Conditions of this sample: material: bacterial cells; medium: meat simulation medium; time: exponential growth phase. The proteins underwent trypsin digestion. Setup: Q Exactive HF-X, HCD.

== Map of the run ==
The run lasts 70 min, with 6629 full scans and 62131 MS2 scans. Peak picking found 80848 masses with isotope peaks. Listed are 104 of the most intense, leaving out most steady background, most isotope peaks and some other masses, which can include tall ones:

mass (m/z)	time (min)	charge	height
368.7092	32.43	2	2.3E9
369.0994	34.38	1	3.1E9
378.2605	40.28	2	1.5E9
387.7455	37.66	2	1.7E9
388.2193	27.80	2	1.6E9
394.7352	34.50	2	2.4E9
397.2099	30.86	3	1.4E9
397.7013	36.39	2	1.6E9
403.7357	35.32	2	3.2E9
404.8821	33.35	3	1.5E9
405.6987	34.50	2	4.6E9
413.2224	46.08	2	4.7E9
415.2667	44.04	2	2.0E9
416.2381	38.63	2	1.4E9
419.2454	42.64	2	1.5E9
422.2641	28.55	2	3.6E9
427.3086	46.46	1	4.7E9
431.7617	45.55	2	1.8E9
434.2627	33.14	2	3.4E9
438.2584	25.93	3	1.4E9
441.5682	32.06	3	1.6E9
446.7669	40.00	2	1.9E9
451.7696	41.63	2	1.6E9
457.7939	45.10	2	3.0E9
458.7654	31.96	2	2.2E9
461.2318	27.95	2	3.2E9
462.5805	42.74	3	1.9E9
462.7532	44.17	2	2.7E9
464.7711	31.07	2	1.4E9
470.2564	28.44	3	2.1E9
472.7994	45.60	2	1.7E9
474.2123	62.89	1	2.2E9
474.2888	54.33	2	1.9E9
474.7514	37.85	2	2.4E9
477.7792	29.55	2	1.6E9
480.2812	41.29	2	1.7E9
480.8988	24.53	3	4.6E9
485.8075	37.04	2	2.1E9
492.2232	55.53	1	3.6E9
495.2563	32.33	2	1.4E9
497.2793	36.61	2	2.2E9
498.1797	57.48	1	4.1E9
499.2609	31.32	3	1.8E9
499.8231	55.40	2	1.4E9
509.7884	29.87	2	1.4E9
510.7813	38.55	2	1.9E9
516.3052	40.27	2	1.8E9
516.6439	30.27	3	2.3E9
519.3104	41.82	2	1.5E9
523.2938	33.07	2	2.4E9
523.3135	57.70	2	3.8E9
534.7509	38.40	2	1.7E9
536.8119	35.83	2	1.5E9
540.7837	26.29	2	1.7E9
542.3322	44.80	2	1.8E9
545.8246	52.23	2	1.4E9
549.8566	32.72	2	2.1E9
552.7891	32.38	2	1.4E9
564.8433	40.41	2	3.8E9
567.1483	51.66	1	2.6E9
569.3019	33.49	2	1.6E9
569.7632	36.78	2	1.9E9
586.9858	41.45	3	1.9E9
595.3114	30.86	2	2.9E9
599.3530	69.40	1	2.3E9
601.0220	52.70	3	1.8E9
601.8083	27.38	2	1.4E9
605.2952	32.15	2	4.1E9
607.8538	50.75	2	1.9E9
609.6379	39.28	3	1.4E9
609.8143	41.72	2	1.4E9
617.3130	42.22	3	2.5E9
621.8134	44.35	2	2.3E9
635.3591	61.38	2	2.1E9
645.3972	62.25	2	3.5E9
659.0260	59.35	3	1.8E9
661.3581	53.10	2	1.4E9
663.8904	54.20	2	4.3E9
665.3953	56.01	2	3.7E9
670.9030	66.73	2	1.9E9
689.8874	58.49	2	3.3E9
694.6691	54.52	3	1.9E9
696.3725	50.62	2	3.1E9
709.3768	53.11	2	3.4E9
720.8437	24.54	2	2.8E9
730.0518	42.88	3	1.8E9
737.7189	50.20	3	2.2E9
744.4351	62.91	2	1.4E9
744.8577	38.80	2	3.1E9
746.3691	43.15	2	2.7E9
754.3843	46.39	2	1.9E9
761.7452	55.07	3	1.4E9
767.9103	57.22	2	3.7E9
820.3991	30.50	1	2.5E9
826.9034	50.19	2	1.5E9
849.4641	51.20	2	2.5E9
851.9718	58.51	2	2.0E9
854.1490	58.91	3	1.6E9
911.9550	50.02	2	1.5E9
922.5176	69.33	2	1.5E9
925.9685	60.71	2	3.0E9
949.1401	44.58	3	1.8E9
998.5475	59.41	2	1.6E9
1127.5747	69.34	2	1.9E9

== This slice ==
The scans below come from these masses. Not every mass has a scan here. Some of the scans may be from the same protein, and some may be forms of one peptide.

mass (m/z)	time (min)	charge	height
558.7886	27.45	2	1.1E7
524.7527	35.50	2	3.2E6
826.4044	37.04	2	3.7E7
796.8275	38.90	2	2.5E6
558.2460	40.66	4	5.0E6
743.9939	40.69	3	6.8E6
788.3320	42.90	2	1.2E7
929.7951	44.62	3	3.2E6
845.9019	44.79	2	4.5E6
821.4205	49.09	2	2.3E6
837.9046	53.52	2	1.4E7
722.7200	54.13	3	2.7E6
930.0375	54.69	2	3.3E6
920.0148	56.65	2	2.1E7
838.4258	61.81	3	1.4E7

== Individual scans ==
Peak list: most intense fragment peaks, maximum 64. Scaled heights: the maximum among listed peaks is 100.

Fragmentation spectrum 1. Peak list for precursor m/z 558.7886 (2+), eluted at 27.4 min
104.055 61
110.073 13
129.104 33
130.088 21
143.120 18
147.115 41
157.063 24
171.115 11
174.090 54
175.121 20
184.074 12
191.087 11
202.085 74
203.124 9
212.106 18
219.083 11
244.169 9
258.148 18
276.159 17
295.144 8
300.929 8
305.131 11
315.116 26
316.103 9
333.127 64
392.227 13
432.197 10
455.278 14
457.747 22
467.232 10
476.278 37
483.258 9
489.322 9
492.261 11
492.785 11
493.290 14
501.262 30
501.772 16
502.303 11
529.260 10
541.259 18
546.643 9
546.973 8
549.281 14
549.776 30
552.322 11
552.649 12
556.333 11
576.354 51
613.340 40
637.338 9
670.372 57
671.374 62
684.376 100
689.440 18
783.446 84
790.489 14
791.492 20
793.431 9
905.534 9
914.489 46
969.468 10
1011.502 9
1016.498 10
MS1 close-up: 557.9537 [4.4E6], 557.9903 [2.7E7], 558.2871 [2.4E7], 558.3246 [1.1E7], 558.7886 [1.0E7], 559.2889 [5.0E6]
Proposed peptides:
  NSMVAHSIEK picked at isotope +1, probability 0.99
Source protein: Fur family transcriptional regulator (RAK27_08055, A0AAW9JSL5)
Assigned peaks:
  147.12 y1
  276.16 y2
  476.28 y4
  613.34 y5
  684.38 y6
  783.45 y7
  392.23 y7^2+
  914.49 y8
  457.75 y8^2+
  501.26 y9^2+
  202.09 b2
  333.13 b3
  432.20 b4
  129.10 y1-18
  130.09 y1-17
  258.15 y2-18
  492.26 y9-18^2+
  184.07 b2-18
  315.12 b3-18
  316.10 b3-17
  174.09 a2
  305.13 a3
  549.28 precursor-18^2+
  549.78 precursor-17^2+
  143.12 int VA-28
  171.12 int VA
  191.09 int SM-28
  219.08 int SM
  467.23 int HSIE
  104.06 M immonium
  110.07 H immonium

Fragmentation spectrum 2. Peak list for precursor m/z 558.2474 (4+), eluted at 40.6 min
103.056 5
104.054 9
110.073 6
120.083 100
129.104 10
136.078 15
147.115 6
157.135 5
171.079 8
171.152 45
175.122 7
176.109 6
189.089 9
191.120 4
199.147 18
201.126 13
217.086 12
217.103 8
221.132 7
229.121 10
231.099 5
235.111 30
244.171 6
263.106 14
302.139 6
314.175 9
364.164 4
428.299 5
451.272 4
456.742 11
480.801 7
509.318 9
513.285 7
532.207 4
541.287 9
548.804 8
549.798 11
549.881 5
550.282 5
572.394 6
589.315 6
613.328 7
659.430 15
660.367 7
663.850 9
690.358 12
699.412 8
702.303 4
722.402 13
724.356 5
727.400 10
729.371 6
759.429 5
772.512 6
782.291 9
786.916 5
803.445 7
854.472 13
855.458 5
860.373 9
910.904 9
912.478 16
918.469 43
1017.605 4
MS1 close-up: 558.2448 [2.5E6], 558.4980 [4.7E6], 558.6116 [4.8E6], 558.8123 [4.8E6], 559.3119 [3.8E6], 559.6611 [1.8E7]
Proposed peptides:
  FDFTSTQHYHAIC(+57.02)EEC(+57.02)GK, probability 0.90
Source protein: Fur family transcriptional regulator (RAK27_08055, A0AAW9JSL5)
Assigned peaks:
  147.12 y1
  782.29 y6
  702.30 y11^2+
  860.37 y14^2+
  910.90 y15^2+
  263.11 b2
  129.10 y1-18
  235.11 a2
  110.07 H immonium
  120.08 F immonium
  136.08 Y immonium

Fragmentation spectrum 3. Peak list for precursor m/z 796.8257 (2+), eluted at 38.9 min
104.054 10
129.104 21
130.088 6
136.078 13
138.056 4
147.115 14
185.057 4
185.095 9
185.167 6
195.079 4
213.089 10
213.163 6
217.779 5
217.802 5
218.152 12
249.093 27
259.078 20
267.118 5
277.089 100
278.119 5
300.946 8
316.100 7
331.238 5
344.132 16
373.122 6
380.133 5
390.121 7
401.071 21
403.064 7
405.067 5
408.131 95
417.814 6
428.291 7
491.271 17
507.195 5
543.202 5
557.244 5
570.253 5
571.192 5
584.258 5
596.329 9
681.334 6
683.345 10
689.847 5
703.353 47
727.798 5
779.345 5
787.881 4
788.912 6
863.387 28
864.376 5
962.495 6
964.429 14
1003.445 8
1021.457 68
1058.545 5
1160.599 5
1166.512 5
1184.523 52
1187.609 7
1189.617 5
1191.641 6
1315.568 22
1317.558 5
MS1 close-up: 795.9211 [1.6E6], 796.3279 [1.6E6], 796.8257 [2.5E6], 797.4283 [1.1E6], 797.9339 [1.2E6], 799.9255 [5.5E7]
Proposed peptides:
  M(+15.99)EMYGTC(+57.02)PDC(+57.02)LAK picked at isotope +1, probability 0.99
Source protein: Fur family transcriptional regulator (RAK27_08055, A0AAW9JSL5)
Assigned peaks:
  147.12 y1
  218.15 y2
  331.24 y3
  491.27 y4
  703.35 y6
  863.39 y7
  964.43 y8
  1021.46 y9
  1184.52 y10
  1315.57 y11
  277.09 b2
  408.13 b3
  571.19 b4
  129.10 y1-18
  130.09 y1-17
  1003.45 y9-18
  1166.51 y10-18
  213.09 b2-64
  259.08 b2-18
  344.13 b3-64
  390.12 b3-18
  507.20 b4-64
  249.09 a2
  380.13 a3
  543.20 a4
  373.12 int C(+57.02)PD
  557.24 int PDC(+57.02)LA
  104.05 M immonium
  136.08 Y immonium

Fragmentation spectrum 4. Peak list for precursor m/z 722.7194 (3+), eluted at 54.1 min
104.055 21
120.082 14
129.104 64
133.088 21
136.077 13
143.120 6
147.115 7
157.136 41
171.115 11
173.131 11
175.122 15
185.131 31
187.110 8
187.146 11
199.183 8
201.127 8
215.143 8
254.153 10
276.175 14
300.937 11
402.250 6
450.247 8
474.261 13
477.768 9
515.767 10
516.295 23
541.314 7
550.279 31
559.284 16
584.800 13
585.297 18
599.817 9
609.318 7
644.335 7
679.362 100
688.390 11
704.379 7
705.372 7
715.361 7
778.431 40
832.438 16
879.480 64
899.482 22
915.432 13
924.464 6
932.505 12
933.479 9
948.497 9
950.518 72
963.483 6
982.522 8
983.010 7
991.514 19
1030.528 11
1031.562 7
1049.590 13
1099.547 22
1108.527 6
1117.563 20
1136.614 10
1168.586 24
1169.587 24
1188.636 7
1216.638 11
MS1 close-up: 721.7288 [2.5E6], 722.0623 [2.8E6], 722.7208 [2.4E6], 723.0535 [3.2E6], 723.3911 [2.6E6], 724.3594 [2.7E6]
Proposed peptides:
  ALAERFPNMSVATVYNNLR, probability 0.99
Source protein: Fur family transcriptional regulator (RAK27_08055, A0AAW9JSL5)
Assigned peaks:
  175.12 y1
  402.25 y3
  516.30 y4
  679.36 y5
  778.43 y6
  879.48 y7
  950.52 y8
  1049.59 y9
  1136.61 y10
  991.51 y17^2+
  185.13 b2
  541.31 b5
  688.39 b6
  899.48 b8
  450.25 b8^2+
  1030.53 b9
  515.77 b9^2+
  1117.56 b10
  559.28 b10^2+
  1216.64 b11
  644.34 b12^2+
  932.51 y8-18
  983.01 y17-17^2+
  1099.55 b10-18
  550.28 b10-18^2+
  599.82 b11-18^2+
  157.14 a2
  1188.64 a11
  143.12 int VA-28
  171.12 int VA
  173.13 int TV-28
  187.11 int SV
  201.13 int TV
  104.06 M immonium
  120.08 F immonium
  136.08 Y immonium

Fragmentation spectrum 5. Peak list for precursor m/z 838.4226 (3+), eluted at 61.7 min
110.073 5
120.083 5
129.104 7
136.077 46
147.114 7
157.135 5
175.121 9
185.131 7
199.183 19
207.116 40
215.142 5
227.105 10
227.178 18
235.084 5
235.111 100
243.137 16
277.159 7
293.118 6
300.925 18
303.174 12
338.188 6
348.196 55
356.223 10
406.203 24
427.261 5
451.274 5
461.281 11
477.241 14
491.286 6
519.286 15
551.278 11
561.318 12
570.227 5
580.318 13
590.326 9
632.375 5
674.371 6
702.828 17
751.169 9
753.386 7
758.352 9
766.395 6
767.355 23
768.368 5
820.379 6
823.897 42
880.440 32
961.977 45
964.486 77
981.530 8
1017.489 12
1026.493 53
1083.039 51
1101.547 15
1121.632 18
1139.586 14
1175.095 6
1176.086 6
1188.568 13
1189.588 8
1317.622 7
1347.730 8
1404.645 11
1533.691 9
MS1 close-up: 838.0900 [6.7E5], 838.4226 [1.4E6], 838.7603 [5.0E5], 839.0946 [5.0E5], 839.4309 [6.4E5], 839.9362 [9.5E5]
Proposed peptides:
  YAILEYLIESESHPTADEIYR picked at isotope +1, probability 0.99
Source protein: Fur family transcriptional regulator (RAK27_08055, A0AAW9JSL5)
Assigned peaks:
  175.12 y1
  338.19 y2
  451.27 y3
  580.32 y4
  964.49 y8
  1101.55 y9
  551.28 y9^2+
  1188.57 y10
  1317.62 y11
  1404.65 y12
  702.83 y12^2+
  1533.69 y13
  767.36 y13^2+
  823.90 y14^2+
  880.44 y15^2+
  961.98 y16^2+
  1026.49 y17^2+
  1083.04 y18^2+
  1139.59 y19^2+
  1175.10 y20^2+
  235.11 b2
  348.20 b3
  461.28 b4
  590.33 b5
  753.39 b6
  758.35 y13-18^2+
  1017.49 y17-18^2+
  207.12 a2
  157.14 int AI-28
  185.13 int AI
  199.18 int IL-28
  215.14 int LE-28
  227.18 int IL
  243.14 int LE
  277.16 int YL
  293.12 int EY
  356.22 int ILE
  406.20 int LEY
  427.26 int AILE
  519.29 int ILEY
  110.07 H immonium
  136.08 Y immonium

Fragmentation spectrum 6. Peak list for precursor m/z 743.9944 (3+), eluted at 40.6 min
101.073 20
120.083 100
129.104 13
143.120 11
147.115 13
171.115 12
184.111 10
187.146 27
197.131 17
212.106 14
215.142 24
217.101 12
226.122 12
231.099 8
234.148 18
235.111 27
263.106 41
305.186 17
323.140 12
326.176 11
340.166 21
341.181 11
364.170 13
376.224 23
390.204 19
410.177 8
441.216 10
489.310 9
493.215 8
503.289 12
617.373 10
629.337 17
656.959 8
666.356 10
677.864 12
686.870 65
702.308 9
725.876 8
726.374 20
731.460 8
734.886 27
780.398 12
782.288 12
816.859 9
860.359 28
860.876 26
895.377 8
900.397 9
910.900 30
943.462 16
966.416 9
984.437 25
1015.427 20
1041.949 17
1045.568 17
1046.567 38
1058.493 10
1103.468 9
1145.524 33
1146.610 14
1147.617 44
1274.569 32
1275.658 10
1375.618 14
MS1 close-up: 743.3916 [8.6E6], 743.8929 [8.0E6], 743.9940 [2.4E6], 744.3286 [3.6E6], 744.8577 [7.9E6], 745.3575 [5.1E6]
Same neutral mass as scan 2, at another charge and at about the same time. Recurring here: that scan's b2, y1, y6, y11^2+ and y15^2+.
Proposed peptides:
  FDFTSTQHYHAIC(+57.02)EEC(+57.02)GK, probability 0.99
Source protein: Fur family transcriptional regulator (RAK27_08055, A0AAW9JSL5)
Assigned peaks:
  147.12 y1
  364.17 y3
  493.22 y4
  782.29 y6
  895.38 y7
  966.42 y8
  1103.47 y9
  702.31 y11^2+
  816.86 y13^2+
  910.90 y15^2+
  984.44 y16^2+
  1041.95 y17^2+
  263.11 b2
  410.18 b3
  129.10 y1-18
  860.88 b14-17^2+
  235.11 a2
  101.07 Q immonium
  120.08 F immonium
Likely co-fragmented peptide: ITESDYNYINEK/2 at m/z 744.86, with b2 215.14, y3 390.20, y4 503.29, y5 666.36, y6 780.40, y7 943.46, y8 1058.49, y9 1145.52, y10 1274.57, y11 1375.62

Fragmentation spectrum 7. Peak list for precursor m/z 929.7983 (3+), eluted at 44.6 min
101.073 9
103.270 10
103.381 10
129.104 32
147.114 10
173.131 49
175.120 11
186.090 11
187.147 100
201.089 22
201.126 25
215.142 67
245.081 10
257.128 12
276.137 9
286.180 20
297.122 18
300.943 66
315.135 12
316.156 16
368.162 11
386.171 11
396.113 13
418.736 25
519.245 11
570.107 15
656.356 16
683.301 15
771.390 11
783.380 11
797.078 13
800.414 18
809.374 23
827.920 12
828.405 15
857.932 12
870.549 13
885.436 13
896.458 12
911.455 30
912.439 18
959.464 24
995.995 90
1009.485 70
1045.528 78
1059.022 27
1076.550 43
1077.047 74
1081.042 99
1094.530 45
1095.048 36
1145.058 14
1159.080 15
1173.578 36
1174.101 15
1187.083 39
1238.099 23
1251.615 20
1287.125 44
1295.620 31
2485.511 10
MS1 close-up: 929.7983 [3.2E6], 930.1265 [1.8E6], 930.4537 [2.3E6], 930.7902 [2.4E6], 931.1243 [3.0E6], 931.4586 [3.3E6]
Proposed peptides: unknown

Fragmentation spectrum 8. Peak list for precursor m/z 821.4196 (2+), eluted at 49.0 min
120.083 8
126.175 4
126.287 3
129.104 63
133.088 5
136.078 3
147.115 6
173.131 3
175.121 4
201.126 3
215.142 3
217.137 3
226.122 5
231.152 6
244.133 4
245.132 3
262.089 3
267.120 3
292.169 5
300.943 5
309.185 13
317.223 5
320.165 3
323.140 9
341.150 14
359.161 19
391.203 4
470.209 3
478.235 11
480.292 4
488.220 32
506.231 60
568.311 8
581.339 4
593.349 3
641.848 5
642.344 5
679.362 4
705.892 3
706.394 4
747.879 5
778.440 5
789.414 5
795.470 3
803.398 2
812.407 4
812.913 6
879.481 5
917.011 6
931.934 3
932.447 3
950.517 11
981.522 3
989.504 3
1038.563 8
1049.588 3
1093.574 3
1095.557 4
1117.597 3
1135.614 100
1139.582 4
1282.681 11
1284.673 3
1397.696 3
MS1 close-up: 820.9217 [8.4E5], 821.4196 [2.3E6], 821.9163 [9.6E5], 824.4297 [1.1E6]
Relative to scan 4, the neutral mass is about 524.31 Da lighter. Shared peaks include that scan's y1, y5, y7, y8 and y9.
Proposed peptides:
  FPNM(+15.99)SVATVYNNLR, probability 0.90
Source protein: Fur family transcriptional regulator (RAK27_08055, A0AAW9JSL5)
Assigned peaks:
  175.12 y1
  679.36 y5
  879.48 y7
  950.52 y8
  1049.59 y9
  1397.70 y12
  747.88 y13^2+
  245.13 b2
  217.14 a2
  789.41 precursor-64^2+
  812.41 precursor-18^2+
  120.08 F immonium
  136.08 Y immonium
  812.91 precursor-18^2+ isotope

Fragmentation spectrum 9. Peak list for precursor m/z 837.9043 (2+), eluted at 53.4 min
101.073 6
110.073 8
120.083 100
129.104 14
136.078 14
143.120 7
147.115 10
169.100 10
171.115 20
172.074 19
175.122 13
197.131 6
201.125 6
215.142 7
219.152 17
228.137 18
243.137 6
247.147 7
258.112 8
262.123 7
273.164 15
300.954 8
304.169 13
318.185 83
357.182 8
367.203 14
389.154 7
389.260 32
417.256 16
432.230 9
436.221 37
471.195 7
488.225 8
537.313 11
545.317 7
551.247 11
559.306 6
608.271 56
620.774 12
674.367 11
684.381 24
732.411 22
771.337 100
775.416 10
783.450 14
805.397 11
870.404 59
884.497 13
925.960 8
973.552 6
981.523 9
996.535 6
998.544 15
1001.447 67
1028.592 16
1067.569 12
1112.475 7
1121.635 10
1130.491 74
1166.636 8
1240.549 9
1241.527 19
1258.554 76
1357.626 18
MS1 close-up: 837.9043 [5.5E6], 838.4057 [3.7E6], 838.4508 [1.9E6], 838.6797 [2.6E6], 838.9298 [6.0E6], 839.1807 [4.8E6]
Proposed peptides:
  IGFVQEMVYGDSSSR, probability 0.99
Source protein: Fur family transcriptional regulator (RAK27_08055, A0AAW9JSL5)
Assigned peaks:
  175.12 y1
  436.22 y4
  551.25 y5
  608.27 y6
  771.34 y7
  870.40 y8
  1001.45 y9
  1130.49 y10
  1258.55 y11
  1357.63 y12
  171.12 b2
  318.19 b3
  417.26 b4
  545.32 b5
  674.37 b6
  805.40 b7
  1112.48 y10-18
  1240.55 y11-18
  1241.53 y11-17
  620.77 y11-18^2+
  143.12 a2
  389.26 a4
  219.15 int FV-28
  228.14 int VQ
  247.15 int FV
  258.11 int QE
  304.17 int GFV
  357.18 int VQE
  389.15 int QEM
  432.23 int GFVQ
  488.23 int VQEM
  101.07 Q immonium
  120.08 F immonium
  136.08 Y immonium

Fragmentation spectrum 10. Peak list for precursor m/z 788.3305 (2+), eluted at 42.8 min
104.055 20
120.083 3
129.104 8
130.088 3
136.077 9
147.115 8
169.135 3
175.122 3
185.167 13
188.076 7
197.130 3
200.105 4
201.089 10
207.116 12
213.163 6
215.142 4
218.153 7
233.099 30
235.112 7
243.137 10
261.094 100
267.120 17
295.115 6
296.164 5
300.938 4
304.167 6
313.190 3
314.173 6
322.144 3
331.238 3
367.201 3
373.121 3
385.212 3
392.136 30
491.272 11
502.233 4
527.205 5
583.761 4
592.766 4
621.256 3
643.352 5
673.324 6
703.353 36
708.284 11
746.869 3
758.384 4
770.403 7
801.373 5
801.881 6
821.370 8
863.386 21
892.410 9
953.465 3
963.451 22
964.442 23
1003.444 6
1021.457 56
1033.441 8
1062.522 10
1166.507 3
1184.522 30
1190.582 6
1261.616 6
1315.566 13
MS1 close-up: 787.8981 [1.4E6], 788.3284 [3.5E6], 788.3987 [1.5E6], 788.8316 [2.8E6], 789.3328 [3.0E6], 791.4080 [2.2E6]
Proposed peptides:
  MEMYGTC(+57.02)PDC(+57.02)LAK, probability 0.99
Source protein: Fur family transcriptional regulator (RAK27_08055, A0AAW9JSL5)
Assigned peaks:
  147.12 y1
  218.15 y2
  331.24 y3
  491.27 y4
  703.35 y6
  863.39 y7
  964.44 y8
  1021.46 y9
  1184.52 y10
  592.77 y10^2+
  1315.57 y11
  261.09 b2
  392.14 b3
  129.10 y1-18
  130.09 y1-17
  1003.44 y9-18
  502.23 y9-18^2+
  1166.51 y10-18
  583.76 y10-18^2+
  233.10 a2
  267.12 int MY-28
  295.12 int MY
  322.14 int YGT
  373.12 int C(+57.02)PD
  104.06 M immonium
  136.08 Y immonium
Likely co-fragmented peptide: EAIAQVAAISSDDER/2 at m/z 787.90, with y1 175.12, b2 201.09, y2 304.17, b3 314.17, b4 385.21, y5 621.26, y6 708.28, y7 821.37, y8 892.41, y9 963.45, y10 1062.52, y11 1190.58, y12 1261.62

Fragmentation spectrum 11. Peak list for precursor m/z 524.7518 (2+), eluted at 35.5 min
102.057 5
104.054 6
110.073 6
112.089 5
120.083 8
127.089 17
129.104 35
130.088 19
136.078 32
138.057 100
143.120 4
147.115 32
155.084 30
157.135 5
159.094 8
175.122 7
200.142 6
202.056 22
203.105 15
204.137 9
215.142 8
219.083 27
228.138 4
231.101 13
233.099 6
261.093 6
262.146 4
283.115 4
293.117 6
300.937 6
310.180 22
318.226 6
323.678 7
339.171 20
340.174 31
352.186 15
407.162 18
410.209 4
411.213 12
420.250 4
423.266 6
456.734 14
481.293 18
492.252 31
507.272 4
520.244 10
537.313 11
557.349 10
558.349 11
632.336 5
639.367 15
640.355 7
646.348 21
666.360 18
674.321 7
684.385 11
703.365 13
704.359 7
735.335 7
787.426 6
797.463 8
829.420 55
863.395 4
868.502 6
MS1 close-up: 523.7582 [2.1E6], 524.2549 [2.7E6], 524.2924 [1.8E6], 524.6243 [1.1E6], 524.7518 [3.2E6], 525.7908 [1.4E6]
Proposed peptides: unidentified

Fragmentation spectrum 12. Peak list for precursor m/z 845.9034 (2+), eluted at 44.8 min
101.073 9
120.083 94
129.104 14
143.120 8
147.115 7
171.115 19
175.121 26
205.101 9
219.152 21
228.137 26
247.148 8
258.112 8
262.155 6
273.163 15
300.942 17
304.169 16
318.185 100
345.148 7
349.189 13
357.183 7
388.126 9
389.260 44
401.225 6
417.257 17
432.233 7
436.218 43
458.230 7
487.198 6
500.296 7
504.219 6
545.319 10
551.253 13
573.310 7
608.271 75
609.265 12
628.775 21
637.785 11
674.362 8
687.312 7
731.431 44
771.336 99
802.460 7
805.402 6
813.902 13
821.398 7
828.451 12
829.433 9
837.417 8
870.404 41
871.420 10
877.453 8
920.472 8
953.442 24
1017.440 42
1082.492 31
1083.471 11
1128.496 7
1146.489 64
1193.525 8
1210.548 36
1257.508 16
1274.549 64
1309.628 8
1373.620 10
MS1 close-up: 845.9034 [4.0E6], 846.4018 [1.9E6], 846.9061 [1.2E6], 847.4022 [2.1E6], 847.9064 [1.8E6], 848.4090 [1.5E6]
Against scan 9, the neutral mass is about 16.00 Da heavier. Shared peaks include that scan's b5, b6, y1, y4, y5, y6, y7 and y8. Shifted by that mass: that scan's b7 to 821.40, y9 to 1017.44, y10 to 1146.49, y11 to 1274.55, y12 to 1373.62.
Proposed peptides:
  IGFVQEM(+15.99)VYGDSSSR, probability 0.99
Source protein: Fur family transcriptional regulator (RAK27_08055, A0AAW9JSL5)
Assigned peaks:
  175.12 y1
  262.16 y2
  349.19 y3
  436.22 y4
  551.25 y5
  608.27 y6
  771.34 y7
  870.40 y8
  1017.44 y9
  1146.49 y10
  1274.55 y11
  637.79 y11^2+
  1373.62 y12
  687.31 y12^2+
  171.12 b2
  318.19 b3
  417.26 b4
  545.32 b5
  674.36 b6
  821.40 b7
  920.47 b8
  953.44 y9-64
  1082.49 y10-64
  1210.55 y11-64
  628.78 y11-18^2+
  1309.63 y12-64
  143.12 a2
  389.26 a4
  813.90 precursor-64^2+
  205.10 int GF
  219.15 int FV-28
  228.14 int VQ
  247.15 int FV
  258.11 int QE
  304.17 int GFV
  357.18 int VQE
  432.23 int GFVQ
  504.22 int VQEM(+15.99)
  101.07 Q immonium
  120.08 F immonium

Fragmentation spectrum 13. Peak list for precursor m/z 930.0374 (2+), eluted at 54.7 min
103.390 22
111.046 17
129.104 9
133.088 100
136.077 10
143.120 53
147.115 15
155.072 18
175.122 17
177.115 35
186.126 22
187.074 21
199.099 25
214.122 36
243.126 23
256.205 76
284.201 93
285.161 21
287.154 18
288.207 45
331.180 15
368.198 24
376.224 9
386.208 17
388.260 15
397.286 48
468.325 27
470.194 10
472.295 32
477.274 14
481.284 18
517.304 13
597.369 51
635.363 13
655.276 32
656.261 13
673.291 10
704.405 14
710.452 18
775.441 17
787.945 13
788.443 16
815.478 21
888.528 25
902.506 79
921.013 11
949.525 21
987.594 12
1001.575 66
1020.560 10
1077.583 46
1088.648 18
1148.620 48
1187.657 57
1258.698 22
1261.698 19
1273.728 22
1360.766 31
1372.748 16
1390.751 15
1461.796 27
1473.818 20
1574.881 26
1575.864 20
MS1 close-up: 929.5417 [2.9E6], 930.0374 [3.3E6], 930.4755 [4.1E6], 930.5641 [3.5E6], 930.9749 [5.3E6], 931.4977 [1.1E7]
Proposed peptides:
  NVATLSGQTVLANLTTQK, probability 0.90
Source protein: 3D domain-containing protein (RAK27_01170, A0AAW9JP64)
Assigned peaks:
  147.12 y1
  376.22 y3
  477.27 y4
  704.41 y6
  775.44 y7
  888.53 y8
  987.59 y9
  1088.65 y10
  1273.73 y12
  1360.77 y13
  1574.88 y15
  787.95 y15^2+
  214.12 b2
  285.16 b3
  386.21 b4
  129.10 y1-18
  368.20 b4-18
  481.28 b5-18
  186.13 a2
  921.01 precursor-18^2+
  284.20 int VLA
  788.44 y15^2+ isotope
Likely co-fragmented peptide: EAGETNAWVSGQIEGALK/2 at m/z 930.47, with y4 388.26, y5 517.30, b7 673.29, y8 815.48, y9 902.51, y10 1001.58, y11 1187.66, y12 1258.70, y13 1372.75

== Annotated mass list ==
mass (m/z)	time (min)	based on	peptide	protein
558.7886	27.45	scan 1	NSMVAHSIEK picked at isotope +1	Fur family transcriptional regulator (A0AAW9JSL5)
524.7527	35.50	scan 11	not assigned	-
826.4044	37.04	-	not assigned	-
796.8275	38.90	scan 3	M(+15.99)EMYGTC(+57.02)PDC(+57.02)LAK picked at isotope +1	Fur family transcriptional regulator (A0AAW9JSL5)
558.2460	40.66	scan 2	FDFTSTQHYHAIC(+57.02)EEC(+57.02)GK	Fur family transcriptional regulator (A0AAW9JSL5)
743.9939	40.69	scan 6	FDFTSTQHYHAIC(+57.02)EEC(+57.02)GK	Fur family transcriptional regulator (A0AAW9JSL5)
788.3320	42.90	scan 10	MEMYGTC(+57.02)PDC(+57.02)LAK	Fur family transcriptional regulator (A0AAW9JSL5)
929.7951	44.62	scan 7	not assigned	-
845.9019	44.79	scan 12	IGFVQEM(+15.99)VYGDSSSR	Fur family transcriptional regulator (A0AAW9JSL5)
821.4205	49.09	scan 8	FPNM(+15.99)SVATVYNNLR	Fur family transcriptional regulator (A0AAW9JSL5)
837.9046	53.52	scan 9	IGFVQEMVYGDSSSR	Fur family transcriptional regulator (A0AAW9JSL5)
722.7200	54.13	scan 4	ALAERFPNMSVATVYNNLR	Fur family transcriptional regulator (A0AAW9JSL5)
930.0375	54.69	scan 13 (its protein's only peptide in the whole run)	NVATLSGQTVLANLTTQK	3D domain-containing protein (A0AAW9JP64) (rests on one peptide)
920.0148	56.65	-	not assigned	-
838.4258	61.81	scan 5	YAILEYLIESESHPTADEIYR picked at isotope +1	Fur family transcriptional regulator (A0AAW9JSL5)

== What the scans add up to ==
- Scans 1, 2, 3, 4, 5, 6, 8, 9, 10 and 12: 7 peptides of Fur family transcriptional regulator (RAK27_08055, A0AAW9JSL5). These scans cover residues 3-12, 25-64, 69-101 and 130-142 of its 154 residues.